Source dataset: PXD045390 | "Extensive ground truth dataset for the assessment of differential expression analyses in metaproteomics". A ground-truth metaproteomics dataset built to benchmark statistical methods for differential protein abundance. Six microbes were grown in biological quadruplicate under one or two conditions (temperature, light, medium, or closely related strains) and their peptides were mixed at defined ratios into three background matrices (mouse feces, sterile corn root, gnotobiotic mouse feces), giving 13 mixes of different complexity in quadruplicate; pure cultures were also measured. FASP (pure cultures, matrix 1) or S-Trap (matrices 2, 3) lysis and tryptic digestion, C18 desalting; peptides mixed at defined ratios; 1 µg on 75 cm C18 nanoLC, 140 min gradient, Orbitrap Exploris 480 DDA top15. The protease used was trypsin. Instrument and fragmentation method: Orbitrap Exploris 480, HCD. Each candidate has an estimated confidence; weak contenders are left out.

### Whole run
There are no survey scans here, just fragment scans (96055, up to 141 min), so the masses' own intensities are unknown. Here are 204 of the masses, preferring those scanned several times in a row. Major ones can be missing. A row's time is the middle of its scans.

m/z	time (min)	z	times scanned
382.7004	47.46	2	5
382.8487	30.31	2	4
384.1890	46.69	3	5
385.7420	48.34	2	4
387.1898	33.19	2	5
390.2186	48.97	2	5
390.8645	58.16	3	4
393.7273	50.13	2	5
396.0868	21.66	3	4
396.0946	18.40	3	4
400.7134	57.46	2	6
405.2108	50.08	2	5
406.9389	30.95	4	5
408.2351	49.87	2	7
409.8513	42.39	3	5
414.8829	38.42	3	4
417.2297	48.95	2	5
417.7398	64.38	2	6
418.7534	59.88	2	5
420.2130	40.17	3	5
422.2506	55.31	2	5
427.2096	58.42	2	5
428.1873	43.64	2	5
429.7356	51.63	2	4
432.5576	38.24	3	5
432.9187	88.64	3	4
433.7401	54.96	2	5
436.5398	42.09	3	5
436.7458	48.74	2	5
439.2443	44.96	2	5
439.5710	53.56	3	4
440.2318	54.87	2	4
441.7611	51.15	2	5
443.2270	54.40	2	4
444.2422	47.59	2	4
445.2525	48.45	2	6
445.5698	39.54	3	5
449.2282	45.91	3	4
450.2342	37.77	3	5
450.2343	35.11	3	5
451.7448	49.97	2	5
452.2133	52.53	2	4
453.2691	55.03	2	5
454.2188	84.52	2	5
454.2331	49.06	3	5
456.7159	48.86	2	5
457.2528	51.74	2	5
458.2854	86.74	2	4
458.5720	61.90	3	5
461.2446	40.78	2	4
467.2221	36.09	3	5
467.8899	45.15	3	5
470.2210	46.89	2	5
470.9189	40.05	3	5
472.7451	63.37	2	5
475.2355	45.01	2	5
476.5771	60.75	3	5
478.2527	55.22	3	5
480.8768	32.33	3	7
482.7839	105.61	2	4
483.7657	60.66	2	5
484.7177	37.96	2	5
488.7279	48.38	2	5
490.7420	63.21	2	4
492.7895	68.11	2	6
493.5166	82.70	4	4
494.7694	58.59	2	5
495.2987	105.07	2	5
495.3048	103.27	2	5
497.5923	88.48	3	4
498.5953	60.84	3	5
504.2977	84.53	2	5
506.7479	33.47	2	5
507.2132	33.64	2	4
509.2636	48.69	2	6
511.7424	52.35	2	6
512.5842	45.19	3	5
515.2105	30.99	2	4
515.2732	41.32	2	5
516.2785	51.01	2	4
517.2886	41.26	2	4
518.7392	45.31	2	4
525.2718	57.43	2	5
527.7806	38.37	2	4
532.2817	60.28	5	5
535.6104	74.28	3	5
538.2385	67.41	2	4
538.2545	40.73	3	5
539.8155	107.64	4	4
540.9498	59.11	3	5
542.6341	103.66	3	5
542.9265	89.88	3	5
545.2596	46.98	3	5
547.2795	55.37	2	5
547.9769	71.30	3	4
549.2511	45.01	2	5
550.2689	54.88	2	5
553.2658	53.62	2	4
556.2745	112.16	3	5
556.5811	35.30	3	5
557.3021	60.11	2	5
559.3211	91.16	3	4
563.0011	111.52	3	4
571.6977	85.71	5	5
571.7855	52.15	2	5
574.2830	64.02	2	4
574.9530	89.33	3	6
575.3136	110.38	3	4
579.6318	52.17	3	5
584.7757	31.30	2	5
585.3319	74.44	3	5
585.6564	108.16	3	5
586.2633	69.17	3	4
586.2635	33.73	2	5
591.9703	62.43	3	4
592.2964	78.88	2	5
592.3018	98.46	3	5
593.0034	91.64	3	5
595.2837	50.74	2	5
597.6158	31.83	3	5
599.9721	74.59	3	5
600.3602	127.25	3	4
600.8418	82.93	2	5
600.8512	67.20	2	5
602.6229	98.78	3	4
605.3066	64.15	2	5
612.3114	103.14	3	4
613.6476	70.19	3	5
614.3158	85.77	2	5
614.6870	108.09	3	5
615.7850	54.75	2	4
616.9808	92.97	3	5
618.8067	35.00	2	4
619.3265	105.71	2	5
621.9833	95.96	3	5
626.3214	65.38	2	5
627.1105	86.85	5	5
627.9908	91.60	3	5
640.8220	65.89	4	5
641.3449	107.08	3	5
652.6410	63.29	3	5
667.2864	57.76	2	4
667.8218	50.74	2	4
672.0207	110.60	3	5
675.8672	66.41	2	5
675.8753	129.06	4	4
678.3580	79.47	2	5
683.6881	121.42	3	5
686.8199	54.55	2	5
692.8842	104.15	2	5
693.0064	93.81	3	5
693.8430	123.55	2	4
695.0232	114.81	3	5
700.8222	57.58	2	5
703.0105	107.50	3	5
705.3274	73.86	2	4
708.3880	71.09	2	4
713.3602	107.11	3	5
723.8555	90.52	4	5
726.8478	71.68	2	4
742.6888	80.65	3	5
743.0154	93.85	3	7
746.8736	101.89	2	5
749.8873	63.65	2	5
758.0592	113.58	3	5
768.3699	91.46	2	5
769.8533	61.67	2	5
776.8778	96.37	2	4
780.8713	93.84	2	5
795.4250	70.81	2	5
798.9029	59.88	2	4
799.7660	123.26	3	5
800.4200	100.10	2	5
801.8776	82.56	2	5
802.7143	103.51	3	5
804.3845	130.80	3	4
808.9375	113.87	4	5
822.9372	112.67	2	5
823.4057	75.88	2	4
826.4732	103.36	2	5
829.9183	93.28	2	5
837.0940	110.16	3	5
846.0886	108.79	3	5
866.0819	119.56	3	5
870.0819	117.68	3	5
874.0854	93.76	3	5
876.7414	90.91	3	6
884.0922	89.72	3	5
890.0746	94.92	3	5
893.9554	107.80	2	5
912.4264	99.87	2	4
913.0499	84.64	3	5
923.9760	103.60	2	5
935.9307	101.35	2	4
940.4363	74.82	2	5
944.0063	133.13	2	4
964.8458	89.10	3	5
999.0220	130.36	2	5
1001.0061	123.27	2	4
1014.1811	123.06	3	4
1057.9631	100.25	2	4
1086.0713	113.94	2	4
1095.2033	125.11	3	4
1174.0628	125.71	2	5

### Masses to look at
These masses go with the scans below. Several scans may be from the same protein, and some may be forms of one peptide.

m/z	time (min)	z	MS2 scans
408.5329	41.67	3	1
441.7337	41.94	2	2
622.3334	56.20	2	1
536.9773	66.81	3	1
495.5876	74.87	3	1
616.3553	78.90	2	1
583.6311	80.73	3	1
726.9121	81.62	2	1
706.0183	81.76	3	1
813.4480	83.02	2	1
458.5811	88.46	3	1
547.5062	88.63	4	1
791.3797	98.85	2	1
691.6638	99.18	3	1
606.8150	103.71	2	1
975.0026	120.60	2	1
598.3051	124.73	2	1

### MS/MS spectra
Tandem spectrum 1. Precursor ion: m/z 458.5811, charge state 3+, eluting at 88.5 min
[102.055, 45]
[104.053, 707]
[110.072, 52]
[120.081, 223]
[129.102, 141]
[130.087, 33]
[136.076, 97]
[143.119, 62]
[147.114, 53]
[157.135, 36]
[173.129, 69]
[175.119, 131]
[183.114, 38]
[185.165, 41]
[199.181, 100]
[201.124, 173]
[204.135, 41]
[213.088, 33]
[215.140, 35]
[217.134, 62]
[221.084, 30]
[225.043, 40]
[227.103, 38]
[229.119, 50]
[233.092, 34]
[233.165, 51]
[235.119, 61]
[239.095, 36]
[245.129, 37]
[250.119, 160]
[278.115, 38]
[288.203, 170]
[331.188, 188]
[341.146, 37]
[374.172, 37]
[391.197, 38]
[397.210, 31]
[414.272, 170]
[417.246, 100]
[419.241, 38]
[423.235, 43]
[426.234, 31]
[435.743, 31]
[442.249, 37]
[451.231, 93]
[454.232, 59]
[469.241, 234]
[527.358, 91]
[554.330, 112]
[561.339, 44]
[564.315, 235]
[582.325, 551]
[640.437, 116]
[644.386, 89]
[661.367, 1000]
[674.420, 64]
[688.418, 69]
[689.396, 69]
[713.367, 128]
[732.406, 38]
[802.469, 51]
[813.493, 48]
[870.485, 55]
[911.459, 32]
Best match: KGPADIMPFEIR
Probability correct: 99%
Ions assigned: 102.055 -> E immonium; 104.053 -> M immonium; 120.081 -> F immonium; 175.119 -> y1; 201.124 -> internal DI-CO; 217.134 -> internal PF-CO; 229.119 -> internal DI; 245.129 -> internal PF; 288.203 -> y2; 331.188 -> y5²⁺; 341.146 -> internal GPAD; 374.172 -> internal PFE; 397.210 -> internal PADI; 417.246 -> y3; 451.231 -> b5-H2O; 469.241 -> b5; 554.330 -> a6; 564.315 -> y4; 582.325 -> b6; 661.367 -> y5; 713.367 -> b7
Likely also present: NYLLPLGK (2+), giving 147.114 -> y1; 204.135 -> y2; 278.115 -> b2; 391.197 -> b3; 414.272 -> y4; 527.358 -> y5; 640.437 -> y6

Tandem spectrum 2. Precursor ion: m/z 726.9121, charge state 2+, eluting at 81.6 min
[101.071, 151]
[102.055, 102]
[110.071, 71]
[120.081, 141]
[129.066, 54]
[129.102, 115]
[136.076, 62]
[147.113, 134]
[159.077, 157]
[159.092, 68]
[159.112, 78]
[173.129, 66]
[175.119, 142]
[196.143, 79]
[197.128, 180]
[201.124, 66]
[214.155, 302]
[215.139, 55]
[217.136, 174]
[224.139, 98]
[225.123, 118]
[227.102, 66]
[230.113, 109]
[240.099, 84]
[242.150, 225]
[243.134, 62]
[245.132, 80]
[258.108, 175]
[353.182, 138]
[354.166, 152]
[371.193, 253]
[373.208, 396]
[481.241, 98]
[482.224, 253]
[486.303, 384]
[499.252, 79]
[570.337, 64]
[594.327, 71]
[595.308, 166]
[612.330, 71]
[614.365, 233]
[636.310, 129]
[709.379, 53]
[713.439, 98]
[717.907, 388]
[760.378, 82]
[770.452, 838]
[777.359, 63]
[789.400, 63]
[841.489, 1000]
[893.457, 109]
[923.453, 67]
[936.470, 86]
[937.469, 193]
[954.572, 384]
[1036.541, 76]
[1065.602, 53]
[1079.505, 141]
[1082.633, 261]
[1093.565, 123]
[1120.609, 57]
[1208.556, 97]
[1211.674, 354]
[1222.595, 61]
Best match: QLEQLAGVQPTLR
Probability correct: 99%
Ions assigned: 101.071 -> a1; 102.055 -> E immonium; 129.066 -> internal AG; 175.119 -> y1; 197.128 -> internal TL-H2O; 214.155 -> a2; 215.139 -> internal TL; 224.139 -> b2-H2O; 225.123 -> b2-NH3; 230.113 -> internal EQ-CO; 240.099 -> internal EQ-H2O; 242.150 -> b2; 243.134 -> internal LE; 258.108 -> internal EQ; 353.182 -> b3-H2O; 354.166 -> b3-NH3; 371.193 -> b3; 481.241 -> b4-H2O; 482.224 -> b4-NH3; 486.303 -> y4; 499.252 -> b4; 594.327 -> b5-H2O; 595.308 -> b5-NH3; 612.330 -> b5; 614.365 -> y5; 717.907 -> parent-H2O²⁺; 770.452 -> y7; 841.489 -> y8; 954.572 -> y9; 1065.602 -> y10-NH3; 1082.633 -> y10; 1211.674 -> y11

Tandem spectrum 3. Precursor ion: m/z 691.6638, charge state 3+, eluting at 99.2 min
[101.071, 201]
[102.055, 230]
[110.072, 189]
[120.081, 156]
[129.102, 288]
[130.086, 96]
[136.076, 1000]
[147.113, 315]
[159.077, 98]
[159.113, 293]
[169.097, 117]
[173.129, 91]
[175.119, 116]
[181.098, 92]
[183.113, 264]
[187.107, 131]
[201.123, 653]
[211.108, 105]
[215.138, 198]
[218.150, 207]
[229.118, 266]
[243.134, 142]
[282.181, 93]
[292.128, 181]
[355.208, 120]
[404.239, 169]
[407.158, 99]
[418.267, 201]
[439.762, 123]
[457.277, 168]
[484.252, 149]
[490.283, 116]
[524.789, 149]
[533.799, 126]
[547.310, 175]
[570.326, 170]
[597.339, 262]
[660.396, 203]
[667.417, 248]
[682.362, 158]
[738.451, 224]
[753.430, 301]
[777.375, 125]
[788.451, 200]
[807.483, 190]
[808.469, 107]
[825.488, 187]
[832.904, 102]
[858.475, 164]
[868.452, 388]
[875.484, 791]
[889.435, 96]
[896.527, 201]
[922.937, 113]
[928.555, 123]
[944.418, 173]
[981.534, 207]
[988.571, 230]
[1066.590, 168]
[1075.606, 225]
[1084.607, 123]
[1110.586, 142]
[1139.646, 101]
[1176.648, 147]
Best match: EVYQDAEQELDGVIEHAK
Probability correct: 99%
Ions assigned: 101.071 -> Q immonium; 102.055 -> a1; 110.072 -> H immonium; 129.102 -> y1-H2O; 130.086 -> y1-NH3; 136.076 -> Y immonium; 147.113 -> y1; 201.123 -> a2; 211.108 -> b2-H2O; 218.150 -> y2; 229.118 -> b2; 355.208 -> y3; 407.158 -> internal YQD; 484.252 -> y4; 597.339 -> y5; 753.430 -> y7; 777.375 -> y14²⁺; 868.452 -> y8; 922.937 -> y16²⁺; 981.534 -> y9; 1110.586 -> y10
Likely also present: KGVTAPIASATSLSQLESLAK (3+), giving 418.267 -> y4; 457.277 -> b5; 547.310 -> y5; 660.396 -> y6; 667.417 -> b7; 738.451 -> b8; 788.451 -> y7; 825.488 -> b9; 875.484 -> y8; 988.571 -> y9; 1075.606 -> y10; 1084.607 -> b12; 1176.648 -> y11

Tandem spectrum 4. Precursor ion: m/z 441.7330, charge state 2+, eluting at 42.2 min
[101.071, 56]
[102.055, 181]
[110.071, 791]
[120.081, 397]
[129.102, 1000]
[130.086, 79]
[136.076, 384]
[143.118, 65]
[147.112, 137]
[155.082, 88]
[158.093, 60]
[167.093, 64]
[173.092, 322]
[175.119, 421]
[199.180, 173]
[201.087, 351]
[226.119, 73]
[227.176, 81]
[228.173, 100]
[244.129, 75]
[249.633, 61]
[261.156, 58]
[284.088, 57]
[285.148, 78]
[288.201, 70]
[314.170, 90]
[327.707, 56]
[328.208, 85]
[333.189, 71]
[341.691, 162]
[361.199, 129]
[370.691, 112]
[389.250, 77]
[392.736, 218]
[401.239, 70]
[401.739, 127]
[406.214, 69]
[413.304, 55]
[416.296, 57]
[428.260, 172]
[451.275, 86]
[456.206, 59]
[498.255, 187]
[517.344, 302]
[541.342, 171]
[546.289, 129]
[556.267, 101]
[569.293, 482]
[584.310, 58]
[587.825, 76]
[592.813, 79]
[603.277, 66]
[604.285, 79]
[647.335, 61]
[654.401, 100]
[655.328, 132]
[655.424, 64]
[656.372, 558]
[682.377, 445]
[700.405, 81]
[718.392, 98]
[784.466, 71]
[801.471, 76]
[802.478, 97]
Best match: AELAHWR
Probability correct: 65%
Close rivals: AEIAHWR (30%)
I/L variants: identical fragment masses.
Ions assigned for the leading candidate: 102.055 -> E immonium; 110.071 -> H immonium; 158.093 -> y1-NH3; 173.092 -> a2; 175.119 -> y1; 201.087 -> b2; 285.148 -> y4²⁺; 314.170 -> b3; 341.691 -> y5²⁺; 361.199 -> y2; 406.214 -> y6²⁺; 498.255 -> y3; 569.293 -> y4; 682.377 -> y5
Likely also present: M[Oxidation]GSEVFHTLRK (3+), giving 147.112 -> y1; 416.296 -> y3; 517.344 -> y4; 654.401 -> y5; 801.471 -> y6

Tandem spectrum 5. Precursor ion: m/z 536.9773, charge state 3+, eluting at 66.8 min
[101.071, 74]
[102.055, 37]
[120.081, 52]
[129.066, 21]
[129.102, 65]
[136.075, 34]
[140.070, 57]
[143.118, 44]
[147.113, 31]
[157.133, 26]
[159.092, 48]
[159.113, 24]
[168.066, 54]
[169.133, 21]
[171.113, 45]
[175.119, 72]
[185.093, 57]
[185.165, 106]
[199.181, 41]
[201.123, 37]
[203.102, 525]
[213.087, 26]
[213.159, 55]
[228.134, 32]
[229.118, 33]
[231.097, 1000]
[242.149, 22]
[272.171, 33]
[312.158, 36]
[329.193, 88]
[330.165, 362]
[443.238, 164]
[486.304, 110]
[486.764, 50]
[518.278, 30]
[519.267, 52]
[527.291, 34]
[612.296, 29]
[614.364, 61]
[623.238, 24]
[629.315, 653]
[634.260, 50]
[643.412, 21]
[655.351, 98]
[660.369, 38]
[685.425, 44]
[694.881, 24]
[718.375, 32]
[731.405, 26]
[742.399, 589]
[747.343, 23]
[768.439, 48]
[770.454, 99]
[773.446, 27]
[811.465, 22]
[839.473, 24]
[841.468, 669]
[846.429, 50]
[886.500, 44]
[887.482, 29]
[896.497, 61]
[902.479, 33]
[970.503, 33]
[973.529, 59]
Against scan 2, this peptide measures about 156.10 Da heavier. Recurring here: that scan's y1, y4, y5 and y7. Shifted by that mass: that scan's b3 to 527.291 (b4 here), b4 to 655.351 (b5 here), b5 to 768.439 (b6 here).
Best match: RQLEQLAGVQPTLR
Probability correct: 90%
Ions assigned: 101.071 -> Q immonium; 102.055 -> E immonium; 175.119 -> y1; 486.304 -> y4; 527.291 -> b4; 614.364 -> y5; 655.351 -> b5; 768.439 -> b6; 770.454 -> y7; 839.473 -> b7; 896.497 -> b8
Likely also present: TEVIWNGPR (2+), giving 231.097 -> b2; 272.171 -> y2; 329.193 -> y3; 330.165 -> b3; 443.238 -> y4; 629.315 -> y5; 742.399 -> y6; 841.468 -> y7

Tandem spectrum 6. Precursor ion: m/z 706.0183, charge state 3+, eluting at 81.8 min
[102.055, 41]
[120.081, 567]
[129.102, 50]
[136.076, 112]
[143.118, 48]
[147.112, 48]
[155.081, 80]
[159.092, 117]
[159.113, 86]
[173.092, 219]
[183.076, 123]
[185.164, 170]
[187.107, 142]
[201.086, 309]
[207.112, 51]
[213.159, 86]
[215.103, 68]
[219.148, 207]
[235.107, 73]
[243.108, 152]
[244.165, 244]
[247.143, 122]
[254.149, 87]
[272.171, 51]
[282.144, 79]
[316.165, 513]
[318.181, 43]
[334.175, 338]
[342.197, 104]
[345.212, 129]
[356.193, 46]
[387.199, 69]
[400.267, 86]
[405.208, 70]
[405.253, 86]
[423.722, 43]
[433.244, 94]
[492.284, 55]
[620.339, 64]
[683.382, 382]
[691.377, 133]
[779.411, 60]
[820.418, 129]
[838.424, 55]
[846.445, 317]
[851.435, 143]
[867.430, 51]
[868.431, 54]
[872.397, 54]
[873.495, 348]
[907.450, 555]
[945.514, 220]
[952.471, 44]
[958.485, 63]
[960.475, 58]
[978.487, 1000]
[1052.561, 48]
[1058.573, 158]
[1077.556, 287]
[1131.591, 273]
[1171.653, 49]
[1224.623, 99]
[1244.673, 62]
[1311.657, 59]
Best match: EAVDGSANQLWVYPADKPR
Probability correct: 99%
Ions assigned: 102.055 -> a1; 136.076 -> Y immonium; 159.092 -> W immonium; 173.092 -> a2; 183.076 -> b2-H2O; 201.086 -> b2; 272.171 -> y2; 282.144 -> b3-H2O; 342.197 -> y6²⁺; 356.193 -> internal NQL; 400.267 -> y3; 423.722 -> y7²⁺; 683.382 -> y6; 779.411 -> y13²⁺; 846.445 -> y7; 851.435 -> y15²⁺; 945.514 -> y8; 958.485 -> y17²⁺; 1131.591 -> y9; 1244.673 -> y10
Likely also present: VSFVASEAQFTPK (2+), giving 147.112 -> y1; 187.107 -> b2; 244.165 -> y2; 334.175 -> b3; 345.212 -> y3; 433.244 -> b4; 492.284 -> y4; 620.339 -> y5; 691.377 -> y6; 820.418 -> y7; 907.450 -> y8; 978.487 -> y9; 1077.556 -> y10; 1224.623 -> y11; 1311.657 -> y12

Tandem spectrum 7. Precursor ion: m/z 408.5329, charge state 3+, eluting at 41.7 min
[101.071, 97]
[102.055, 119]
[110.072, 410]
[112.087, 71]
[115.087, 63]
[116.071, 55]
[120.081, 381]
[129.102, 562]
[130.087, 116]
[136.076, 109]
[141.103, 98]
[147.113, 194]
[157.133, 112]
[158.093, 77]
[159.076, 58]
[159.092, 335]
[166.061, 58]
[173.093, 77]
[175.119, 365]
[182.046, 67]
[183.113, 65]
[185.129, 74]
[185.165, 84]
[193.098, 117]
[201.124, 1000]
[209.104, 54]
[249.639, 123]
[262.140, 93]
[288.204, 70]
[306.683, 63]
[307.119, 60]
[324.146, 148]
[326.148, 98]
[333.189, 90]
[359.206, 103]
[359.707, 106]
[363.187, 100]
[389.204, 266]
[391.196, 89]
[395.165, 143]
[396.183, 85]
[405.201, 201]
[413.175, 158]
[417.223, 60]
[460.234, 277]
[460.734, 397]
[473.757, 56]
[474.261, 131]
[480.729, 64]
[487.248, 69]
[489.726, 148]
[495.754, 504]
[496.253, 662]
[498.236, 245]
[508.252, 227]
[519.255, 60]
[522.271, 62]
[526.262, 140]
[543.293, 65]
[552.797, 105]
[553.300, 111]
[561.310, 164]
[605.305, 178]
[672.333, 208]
Best match: DIWHATHTDK
Probability correct: 99%
Ions assigned: 110.072 -> H immonium; 129.102 -> y1-H2O; 130.087 -> y1-NH3; 147.113 -> y1; 159.092 -> W immonium; 173.093 -> y3-H2O²⁺; 201.124 -> a2; 262.140 -> y2; 363.187 -> y3; 405.201 -> y7²⁺; 489.726 -> y8-NH3²⁺; 498.236 -> y8²⁺; 672.333 -> y6

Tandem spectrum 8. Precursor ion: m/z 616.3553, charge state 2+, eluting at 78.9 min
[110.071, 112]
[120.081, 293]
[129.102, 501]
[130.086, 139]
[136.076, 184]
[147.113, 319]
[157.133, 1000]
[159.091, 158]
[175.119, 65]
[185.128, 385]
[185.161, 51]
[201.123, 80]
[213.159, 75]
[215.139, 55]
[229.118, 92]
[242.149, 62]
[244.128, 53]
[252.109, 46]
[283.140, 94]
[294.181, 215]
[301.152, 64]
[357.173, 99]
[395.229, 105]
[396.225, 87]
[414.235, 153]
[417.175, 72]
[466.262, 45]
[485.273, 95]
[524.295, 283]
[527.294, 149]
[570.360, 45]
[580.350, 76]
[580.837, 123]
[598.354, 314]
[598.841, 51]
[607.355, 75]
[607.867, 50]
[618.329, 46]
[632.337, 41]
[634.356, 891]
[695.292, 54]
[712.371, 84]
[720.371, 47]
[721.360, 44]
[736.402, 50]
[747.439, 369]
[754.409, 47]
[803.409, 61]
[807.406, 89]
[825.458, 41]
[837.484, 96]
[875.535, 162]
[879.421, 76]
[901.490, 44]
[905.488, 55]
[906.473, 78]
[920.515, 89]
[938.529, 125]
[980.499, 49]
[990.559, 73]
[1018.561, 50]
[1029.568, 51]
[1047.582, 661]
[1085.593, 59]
Best match: IAGLNFLGDLAK
Probability correct: 60%
Ions assigned: 120.081 -> F immonium; 129.102 -> y1-H2O; 130.086 -> y1-NH3; 147.113 -> y1; 157.133 -> a2; 185.128 -> b2; 201.123 -> y2-NH3; 229.118 -> internal DL; 242.149 -> b3; 357.173 -> internal GDLA; 485.273 -> y5-H2O; 524.295 -> y10²⁺; 598.354 -> y6-H2O; 607.355 -> parent-H2O²⁺; 990.559 -> y9; 1029.568 -> y10-H2O; 1047.582 -> y10; 1085.593 -> b11

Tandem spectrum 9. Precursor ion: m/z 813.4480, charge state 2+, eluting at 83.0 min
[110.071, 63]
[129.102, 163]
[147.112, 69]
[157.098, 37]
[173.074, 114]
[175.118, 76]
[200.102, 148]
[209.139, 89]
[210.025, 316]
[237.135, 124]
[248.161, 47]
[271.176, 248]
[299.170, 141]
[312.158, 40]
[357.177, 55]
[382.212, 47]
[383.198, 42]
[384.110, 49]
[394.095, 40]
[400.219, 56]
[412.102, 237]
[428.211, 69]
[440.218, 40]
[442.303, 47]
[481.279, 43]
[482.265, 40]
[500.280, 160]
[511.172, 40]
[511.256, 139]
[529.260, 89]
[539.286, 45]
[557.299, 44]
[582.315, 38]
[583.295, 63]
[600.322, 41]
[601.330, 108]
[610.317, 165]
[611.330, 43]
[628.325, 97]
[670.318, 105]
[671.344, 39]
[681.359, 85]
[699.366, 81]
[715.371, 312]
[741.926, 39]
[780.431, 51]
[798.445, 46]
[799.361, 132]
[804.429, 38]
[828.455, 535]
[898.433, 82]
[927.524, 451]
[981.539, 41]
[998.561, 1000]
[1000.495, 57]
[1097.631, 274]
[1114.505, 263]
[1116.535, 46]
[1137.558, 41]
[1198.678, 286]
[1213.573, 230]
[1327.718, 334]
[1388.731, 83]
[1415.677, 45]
Best match: AAGVETVAVINTPVER
Probability correct: 99%
Ions assigned: 129.102 -> internal GV-CO; 157.098 -> internal GV; 175.118 -> y1; 200.102 -> b3; 271.176 -> a4; 299.170 -> b4; 357.177 -> internal AGVE; 400.219 -> a5; 428.211 -> b5; 500.280 -> y4; 529.260 -> b6; 601.330 -> y5; 610.317 -> b7-H2O; 628.325 -> b7; 681.359 -> b8-H2O; 699.366 -> b8; 715.371 -> y6; 828.455 -> y7; 927.524 -> y8; 981.539 -> y9-NH3; 998.561 -> y9; 1097.631 -> y10; 1198.678 -> y11; 1327.718 -> y12

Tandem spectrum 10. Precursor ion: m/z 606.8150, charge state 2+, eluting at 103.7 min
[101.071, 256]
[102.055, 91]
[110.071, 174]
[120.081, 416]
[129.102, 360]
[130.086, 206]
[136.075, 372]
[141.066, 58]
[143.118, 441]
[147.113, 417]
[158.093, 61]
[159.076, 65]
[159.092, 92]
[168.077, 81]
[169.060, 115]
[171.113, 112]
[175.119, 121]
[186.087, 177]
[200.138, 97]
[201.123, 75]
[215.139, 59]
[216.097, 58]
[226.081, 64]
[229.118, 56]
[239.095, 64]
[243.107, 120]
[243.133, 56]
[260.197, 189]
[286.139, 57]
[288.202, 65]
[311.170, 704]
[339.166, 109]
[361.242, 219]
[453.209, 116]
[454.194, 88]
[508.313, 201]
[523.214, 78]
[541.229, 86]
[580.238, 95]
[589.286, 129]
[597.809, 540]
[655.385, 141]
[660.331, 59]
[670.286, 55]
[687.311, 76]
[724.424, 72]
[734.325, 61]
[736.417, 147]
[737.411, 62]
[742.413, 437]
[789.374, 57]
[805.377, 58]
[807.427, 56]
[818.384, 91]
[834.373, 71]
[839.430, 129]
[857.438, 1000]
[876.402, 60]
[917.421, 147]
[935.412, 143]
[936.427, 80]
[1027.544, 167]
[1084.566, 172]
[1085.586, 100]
Best match: QGGIDSFFTIK
Probability correct: 99%
Ions assigned: 101.071 -> a1; 120.081 -> F immonium; 129.102 -> y1-H2O; 130.086 -> y1-NH3; 143.118 -> internal GI-CO; 147.113 -> y1; 158.093 -> a2; 168.077 -> b2-H2O; 169.060 -> b2-NH3; 171.113 -> internal GI; 186.087 -> b2; 201.123 -> internal ID-CO; 215.139 -> internal TI; 226.081 -> b3-NH3; 229.118 -> internal ID; 243.107 -> b3; 260.197 -> y2; 286.139 -> internal GID; 339.166 -> b4-NH3; 361.242 -> y3; 453.209 -> b5-H2O; 454.194 -> b5-NH3; 508.313 -> y4; 541.229 -> b6-NH3; 597.809 -> parent-H2O²⁺; 655.385 -> y5; 687.311 -> b7-H2O; 742.413 -> y6; 834.373 -> b8-H2O; 839.430 -> y7-H2O; 857.438 -> y7; 1027.544 -> y9; 1084.566 -> y10

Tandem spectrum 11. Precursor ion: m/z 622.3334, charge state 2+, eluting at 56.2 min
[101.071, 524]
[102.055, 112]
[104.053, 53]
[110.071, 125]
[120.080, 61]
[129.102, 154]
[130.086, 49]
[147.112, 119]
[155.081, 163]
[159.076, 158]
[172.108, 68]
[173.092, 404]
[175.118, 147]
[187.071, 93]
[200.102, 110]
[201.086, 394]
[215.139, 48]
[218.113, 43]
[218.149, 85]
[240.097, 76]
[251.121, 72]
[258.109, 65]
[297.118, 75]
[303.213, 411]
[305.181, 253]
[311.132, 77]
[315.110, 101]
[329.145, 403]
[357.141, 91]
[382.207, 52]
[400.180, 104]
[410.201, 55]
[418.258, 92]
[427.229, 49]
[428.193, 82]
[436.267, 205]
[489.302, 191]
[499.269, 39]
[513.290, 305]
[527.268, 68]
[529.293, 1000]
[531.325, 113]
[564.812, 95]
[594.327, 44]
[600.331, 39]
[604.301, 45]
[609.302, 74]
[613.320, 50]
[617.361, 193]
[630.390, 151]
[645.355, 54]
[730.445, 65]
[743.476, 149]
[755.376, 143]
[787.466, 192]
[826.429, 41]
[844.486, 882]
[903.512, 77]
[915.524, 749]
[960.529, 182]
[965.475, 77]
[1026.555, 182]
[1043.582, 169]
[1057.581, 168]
Best match: AEQAGGLQALSAK
Probability correct: 99%
Ions assigned: 101.071 -> Q immonium; 102.055 -> E immonium; 129.102 -> y1-H2O; 130.086 -> y1-NH3; 147.112 -> y1; 159.076 -> internal SA; 172.108 -> internal QA-CO; 173.092 -> a2; 200.102 -> internal QA; 201.086 -> b2; 218.149 -> y2; 240.097 -> internal EQ-H2O; 258.109 -> internal EQ; 305.181 -> y3; 311.132 -> b3-H2O; 329.145 -> b3; 400.180 -> b4; 489.302 -> y5; 513.290 -> y11-H2O²⁺; 600.331 -> y6-NH3; 609.302 -> b7-H2O; 617.361 -> y6; 730.445 -> y7; 787.466 -> y8; 844.486 -> y9; 915.524 -> y10; 1026.555 -> y11-NH3; 1043.582 -> y11

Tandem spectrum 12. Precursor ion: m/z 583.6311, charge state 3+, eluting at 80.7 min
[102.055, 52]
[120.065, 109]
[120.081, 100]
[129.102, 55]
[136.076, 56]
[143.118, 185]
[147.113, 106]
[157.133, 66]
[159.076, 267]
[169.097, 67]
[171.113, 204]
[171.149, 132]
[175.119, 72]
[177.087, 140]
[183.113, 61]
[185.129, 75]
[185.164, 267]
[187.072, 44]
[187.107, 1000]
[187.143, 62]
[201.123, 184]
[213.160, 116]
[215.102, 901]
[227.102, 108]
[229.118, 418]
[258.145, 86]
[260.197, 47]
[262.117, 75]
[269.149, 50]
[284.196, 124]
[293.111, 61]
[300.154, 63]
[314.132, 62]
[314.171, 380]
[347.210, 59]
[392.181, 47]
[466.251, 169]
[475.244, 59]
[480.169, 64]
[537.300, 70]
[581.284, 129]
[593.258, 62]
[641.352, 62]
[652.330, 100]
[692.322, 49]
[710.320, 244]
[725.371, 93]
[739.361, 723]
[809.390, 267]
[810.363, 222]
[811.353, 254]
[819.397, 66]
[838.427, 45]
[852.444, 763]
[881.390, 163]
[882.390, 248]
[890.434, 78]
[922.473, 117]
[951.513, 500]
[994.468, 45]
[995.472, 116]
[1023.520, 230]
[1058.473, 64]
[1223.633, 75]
Best match: LDAPESITLVEDGPHR
Probability correct: 99%
Ions assigned: 102.055 -> E immonium; 175.119 -> y1; 201.123 -> a2; 229.118 -> b2; 300.154 -> b3; 466.251 -> y4; 581.284 -> y5; 710.320 -> y6; 725.371 -> y13²⁺; 809.390 -> y7; 922.473 -> y8; 1023.520 -> y9; 1223.633 -> y11
Likely also present: DVVLSDNYIK (2+), giving 147.113 -> y1; 215.102 -> b2; 260.197 -> y2; 314.171 -> b3; 537.300 -> y4; 652.330 -> y5; 739.361 -> y6; 852.444 -> y7; 951.513 -> y8

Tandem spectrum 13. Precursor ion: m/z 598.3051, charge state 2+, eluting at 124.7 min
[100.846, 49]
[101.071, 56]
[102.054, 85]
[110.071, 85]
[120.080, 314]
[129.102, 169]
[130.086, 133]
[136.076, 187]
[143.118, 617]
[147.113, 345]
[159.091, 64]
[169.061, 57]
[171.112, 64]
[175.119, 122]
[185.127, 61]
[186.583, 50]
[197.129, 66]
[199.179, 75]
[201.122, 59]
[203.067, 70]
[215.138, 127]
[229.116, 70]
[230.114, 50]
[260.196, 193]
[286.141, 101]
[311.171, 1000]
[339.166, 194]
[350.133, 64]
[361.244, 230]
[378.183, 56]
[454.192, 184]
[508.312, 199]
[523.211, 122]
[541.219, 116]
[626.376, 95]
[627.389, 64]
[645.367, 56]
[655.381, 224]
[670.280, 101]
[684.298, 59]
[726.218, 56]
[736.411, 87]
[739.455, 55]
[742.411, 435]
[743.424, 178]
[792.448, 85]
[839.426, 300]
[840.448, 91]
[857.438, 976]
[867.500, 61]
Relative to scan 10, the neutral mass is about 17.02 Da lighter. Shared peaks include that scan's y1, y2, y3, y4, y5, y6 and y7. Moved by the same mass: scan 10's b2 to 169.061.
Best match: [Gln->pyro-Glu]-QGGIDSFFTIK
Probability correct: 99%
Ions assigned: 101.071 -> Q immonium; 120.080 -> F immonium; 129.102 -> y1-H2O; 130.086 -> y1-NH3; 143.118 -> internal GI-CO; 147.113 -> y1; 169.061 -> b2; 171.112 -> internal GI; 197.129 -> internal TI-H2O; 201.122 -> internal ID-CO; 203.067 -> internal DS; 215.138 -> internal TI; 229.116 -> internal ID; 260.196 -> y2; 286.141 -> internal GID; 311.171 -> a4; 339.166 -> b4; 350.133 -> internal DSF; 361.244 -> y3; 454.192 -> b5; 508.312 -> y4; 523.211 -> b6-H2O; 541.219 -> b6; 655.381 -> y5; 670.280 -> b7-H2O; 742.411 -> y6; 839.426 -> y7-H2O; 857.438 -> y7

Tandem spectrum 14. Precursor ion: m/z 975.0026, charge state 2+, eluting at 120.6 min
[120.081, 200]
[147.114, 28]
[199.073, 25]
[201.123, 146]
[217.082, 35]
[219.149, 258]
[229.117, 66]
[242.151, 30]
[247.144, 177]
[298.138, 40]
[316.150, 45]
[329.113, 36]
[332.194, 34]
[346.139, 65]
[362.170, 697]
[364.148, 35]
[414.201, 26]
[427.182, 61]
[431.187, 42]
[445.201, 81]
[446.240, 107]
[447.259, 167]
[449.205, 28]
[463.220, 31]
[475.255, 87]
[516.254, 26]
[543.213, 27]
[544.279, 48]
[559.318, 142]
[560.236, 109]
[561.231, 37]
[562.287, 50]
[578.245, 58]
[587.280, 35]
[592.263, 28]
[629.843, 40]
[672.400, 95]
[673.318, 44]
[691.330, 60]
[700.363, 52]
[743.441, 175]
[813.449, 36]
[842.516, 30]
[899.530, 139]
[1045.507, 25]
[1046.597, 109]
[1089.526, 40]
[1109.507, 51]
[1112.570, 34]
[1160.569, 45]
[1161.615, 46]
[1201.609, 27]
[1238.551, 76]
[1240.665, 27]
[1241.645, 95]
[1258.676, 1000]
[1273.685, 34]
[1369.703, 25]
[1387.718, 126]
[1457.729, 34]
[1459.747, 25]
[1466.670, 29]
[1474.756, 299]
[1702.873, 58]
Best match: FVDISEPDFGVALLNNAK
Probability correct: 99%
Ions assigned: 120.081 -> F immonium; 147.114 -> y1; 199.073 -> internal SE-H2O; 201.123 -> y2-NH3; 217.082 -> internal SE; 219.149 -> a2; 229.117 -> internal DI; 247.144 -> b2; 298.138 -> internal DIS-H2O; 316.150 -> internal DIS; 332.194 -> y3; 362.170 -> b3; 446.240 -> y4; 447.259 -> a4; 475.255 -> b4; 544.279 -> b5-H2O; 559.318 -> y5; 562.287 -> b5; 587.280 -> internal PDFGVA; 629.843 -> y12²⁺; 672.400 -> y6; 673.318 -> b6-H2O; 691.330 -> b6; 743.441 -> y7; 842.516 -> y8; 899.530 -> y9; 1046.597 -> y10; 1161.615 -> y11; 1240.665 -> y12-H2O; 1241.645 -> y12-NH3; 1258.676 -> y12; 1369.703 -> y13-H2O; 1387.718 -> y13; 1457.729 -> y14-NH3; 1474.756 -> y14; 1702.873 -> y16

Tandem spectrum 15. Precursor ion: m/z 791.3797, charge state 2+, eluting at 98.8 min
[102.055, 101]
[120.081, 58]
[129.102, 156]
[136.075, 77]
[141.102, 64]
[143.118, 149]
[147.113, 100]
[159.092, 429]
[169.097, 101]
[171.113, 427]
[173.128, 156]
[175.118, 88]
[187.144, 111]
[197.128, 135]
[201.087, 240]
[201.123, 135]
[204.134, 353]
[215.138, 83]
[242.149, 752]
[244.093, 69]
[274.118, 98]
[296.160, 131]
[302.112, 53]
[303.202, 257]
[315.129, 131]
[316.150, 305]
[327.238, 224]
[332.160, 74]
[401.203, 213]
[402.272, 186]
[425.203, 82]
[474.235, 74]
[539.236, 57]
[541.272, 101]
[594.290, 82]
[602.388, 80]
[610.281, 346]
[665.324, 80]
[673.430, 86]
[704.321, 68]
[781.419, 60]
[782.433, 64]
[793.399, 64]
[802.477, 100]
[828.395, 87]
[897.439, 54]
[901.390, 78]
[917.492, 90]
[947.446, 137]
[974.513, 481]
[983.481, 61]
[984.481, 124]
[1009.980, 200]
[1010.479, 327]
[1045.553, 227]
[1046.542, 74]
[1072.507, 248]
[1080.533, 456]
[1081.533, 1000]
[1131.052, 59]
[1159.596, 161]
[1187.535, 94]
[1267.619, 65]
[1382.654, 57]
Best match: SLDWPSDTAAYISR
Probability correct: 90%
Ions assigned: 136.075 -> Y immonium; 159.092 -> W immonium; 173.128 -> a2; 175.118 -> y1; 201.123 -> b2; 316.150 -> b3; 781.419 -> y7; 983.481 -> y9; 1080.533 -> y10
Likely also present: IGALPAYTAAEKDPFYAGDQFK (3+), giving 147.113 -> y1; 171.113 -> b2; 242.149 -> b3; 594.290 -> y5; 665.324 -> y6; 1072.507 -> y9; 1187.535 -> y10

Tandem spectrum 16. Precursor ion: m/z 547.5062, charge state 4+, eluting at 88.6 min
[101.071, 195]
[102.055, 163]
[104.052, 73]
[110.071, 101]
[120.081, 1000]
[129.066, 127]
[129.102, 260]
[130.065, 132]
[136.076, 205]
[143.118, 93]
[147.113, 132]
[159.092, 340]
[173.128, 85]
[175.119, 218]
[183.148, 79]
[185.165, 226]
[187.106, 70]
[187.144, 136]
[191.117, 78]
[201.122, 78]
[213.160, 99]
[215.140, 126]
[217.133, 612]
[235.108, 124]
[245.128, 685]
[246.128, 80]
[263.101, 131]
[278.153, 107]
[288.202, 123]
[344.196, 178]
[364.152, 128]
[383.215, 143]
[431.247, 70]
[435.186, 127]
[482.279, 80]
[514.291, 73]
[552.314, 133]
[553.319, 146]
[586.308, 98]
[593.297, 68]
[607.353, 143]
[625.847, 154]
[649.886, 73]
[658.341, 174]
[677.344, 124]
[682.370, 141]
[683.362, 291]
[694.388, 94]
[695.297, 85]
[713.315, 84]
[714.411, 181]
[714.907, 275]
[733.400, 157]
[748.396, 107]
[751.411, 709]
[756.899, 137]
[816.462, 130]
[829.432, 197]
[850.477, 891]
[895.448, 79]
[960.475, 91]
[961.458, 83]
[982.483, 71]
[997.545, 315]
Best match: ATHTNTSWEQAMFEAVAHR
Probability correct: 90%
Ions assigned: 101.071 -> Q immonium; 102.055 -> E immonium; 104.052 -> M immonium; 110.071 -> H immonium; 120.081 -> F immonium; 159.092 -> W immonium; 175.119 -> y1; 383.215 -> y3; 482.279 -> y4; 553.319 -> y5; 682.370 -> y6; 713.315 -> b7; 829.432 -> y7; 960.475 -> y8

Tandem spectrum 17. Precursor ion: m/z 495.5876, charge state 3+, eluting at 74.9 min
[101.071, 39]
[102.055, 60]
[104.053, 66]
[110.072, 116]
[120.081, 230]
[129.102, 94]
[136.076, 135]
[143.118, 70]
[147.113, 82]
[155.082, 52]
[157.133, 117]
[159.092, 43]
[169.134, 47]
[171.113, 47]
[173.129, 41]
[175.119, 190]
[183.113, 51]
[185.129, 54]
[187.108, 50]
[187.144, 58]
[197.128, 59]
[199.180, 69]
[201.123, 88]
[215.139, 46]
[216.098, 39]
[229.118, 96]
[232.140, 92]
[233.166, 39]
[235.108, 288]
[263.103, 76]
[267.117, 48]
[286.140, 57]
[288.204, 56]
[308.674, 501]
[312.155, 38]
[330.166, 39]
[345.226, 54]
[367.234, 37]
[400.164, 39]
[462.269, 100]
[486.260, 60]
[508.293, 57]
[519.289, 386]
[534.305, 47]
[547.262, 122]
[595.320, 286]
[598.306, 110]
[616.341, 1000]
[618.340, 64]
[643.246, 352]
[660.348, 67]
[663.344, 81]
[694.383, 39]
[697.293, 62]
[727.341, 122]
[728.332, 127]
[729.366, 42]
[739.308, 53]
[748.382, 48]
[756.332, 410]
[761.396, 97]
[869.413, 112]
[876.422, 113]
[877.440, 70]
Best match: NEFHDILPGSSIR
Probability correct: 99%
Ions assigned: 102.055 -> E immonium; 110.072 -> H immonium; 120.081 -> F immonium; 155.082 -> internal PG; 173.129 -> internal SI-CO; 175.119 -> y1; 183.113 -> internal SI-H2O; 201.123 -> internal SI; 216.098 -> a2; 229.118 -> internal DI; 288.204 -> y2; 308.674 -> y6²⁺; 400.164 -> internal FHD; 462.269 -> y4; 519.289 -> y5; 616.341 -> y6; 643.246 -> b5; 728.332 -> a6; 739.308 -> b6-NH3; 756.332 -> b6; 869.413 -> b7

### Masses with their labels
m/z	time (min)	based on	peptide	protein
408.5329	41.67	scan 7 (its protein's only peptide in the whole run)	DIWHATHTDK	TetR family transcriptional regulator (Q1MM10) (rests on one peptide)
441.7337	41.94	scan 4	AELAHWR (I or L uncertain)	ams1
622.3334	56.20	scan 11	AEQAGGLQALSAK	ams1
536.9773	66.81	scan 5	RQLEQLAGVQPTLR	Thioredoxin domain-containing protein (Q1M4L2)
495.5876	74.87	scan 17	NEFHDILPGSSIR	ams1
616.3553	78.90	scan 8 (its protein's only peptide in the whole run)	IAGLNFLGDLAK (uncertain)	Uncharacterized protein (A0A1L3ZB76), if the peptide is right (rests on one peptide)
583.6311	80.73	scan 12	LDAPESITLVEDGPHR	ams1
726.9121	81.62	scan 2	QLEQLAGVQPTLR	Thioredoxin domain-containing protein (Q1M4L2)
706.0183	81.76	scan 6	EAVDGSANQLWVYPADKPR	ams1
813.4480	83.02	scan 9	AAGVETVAVINTPVER	Thioredoxin domain-containing protein (Q1M4L2)
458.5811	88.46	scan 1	KGPADIMPFEIR	ams1
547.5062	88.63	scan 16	ATHTNTSWEQAMFEAVAHR	ams1
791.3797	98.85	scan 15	SLDWPSDTAAYISR	ams1
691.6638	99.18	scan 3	EVYQDAEQELDGVIEHAK	ams1
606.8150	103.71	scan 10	QGGIDSFFTIK	ams1
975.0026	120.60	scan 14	FVDISEPDFGVALLNNAK	ams1
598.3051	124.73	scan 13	[Gln->pyro-Glu]-QGGIDSFFTIK	ams1

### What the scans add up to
- Scans 1, 3, 4, 6, 10, 11, 12, 13, 14, 15, 16 and 17: 11 peptides of Alpha-mannosidase (ams1, Q1M4B2, Rhizobium johnstonii). These scans cover residues 17-23, 179-192, 380-390, 569-612, 702-720, 738-753, 820-856 and 990-1001 of its 1008 residues.
- Scans 2, 5 and 9: 3 peptides of Thioredoxin domain-containing protein (pRL120247, Q1M4L2, Rhizobium johnstonii). These scans cover residues 53-82 of its 226 residues.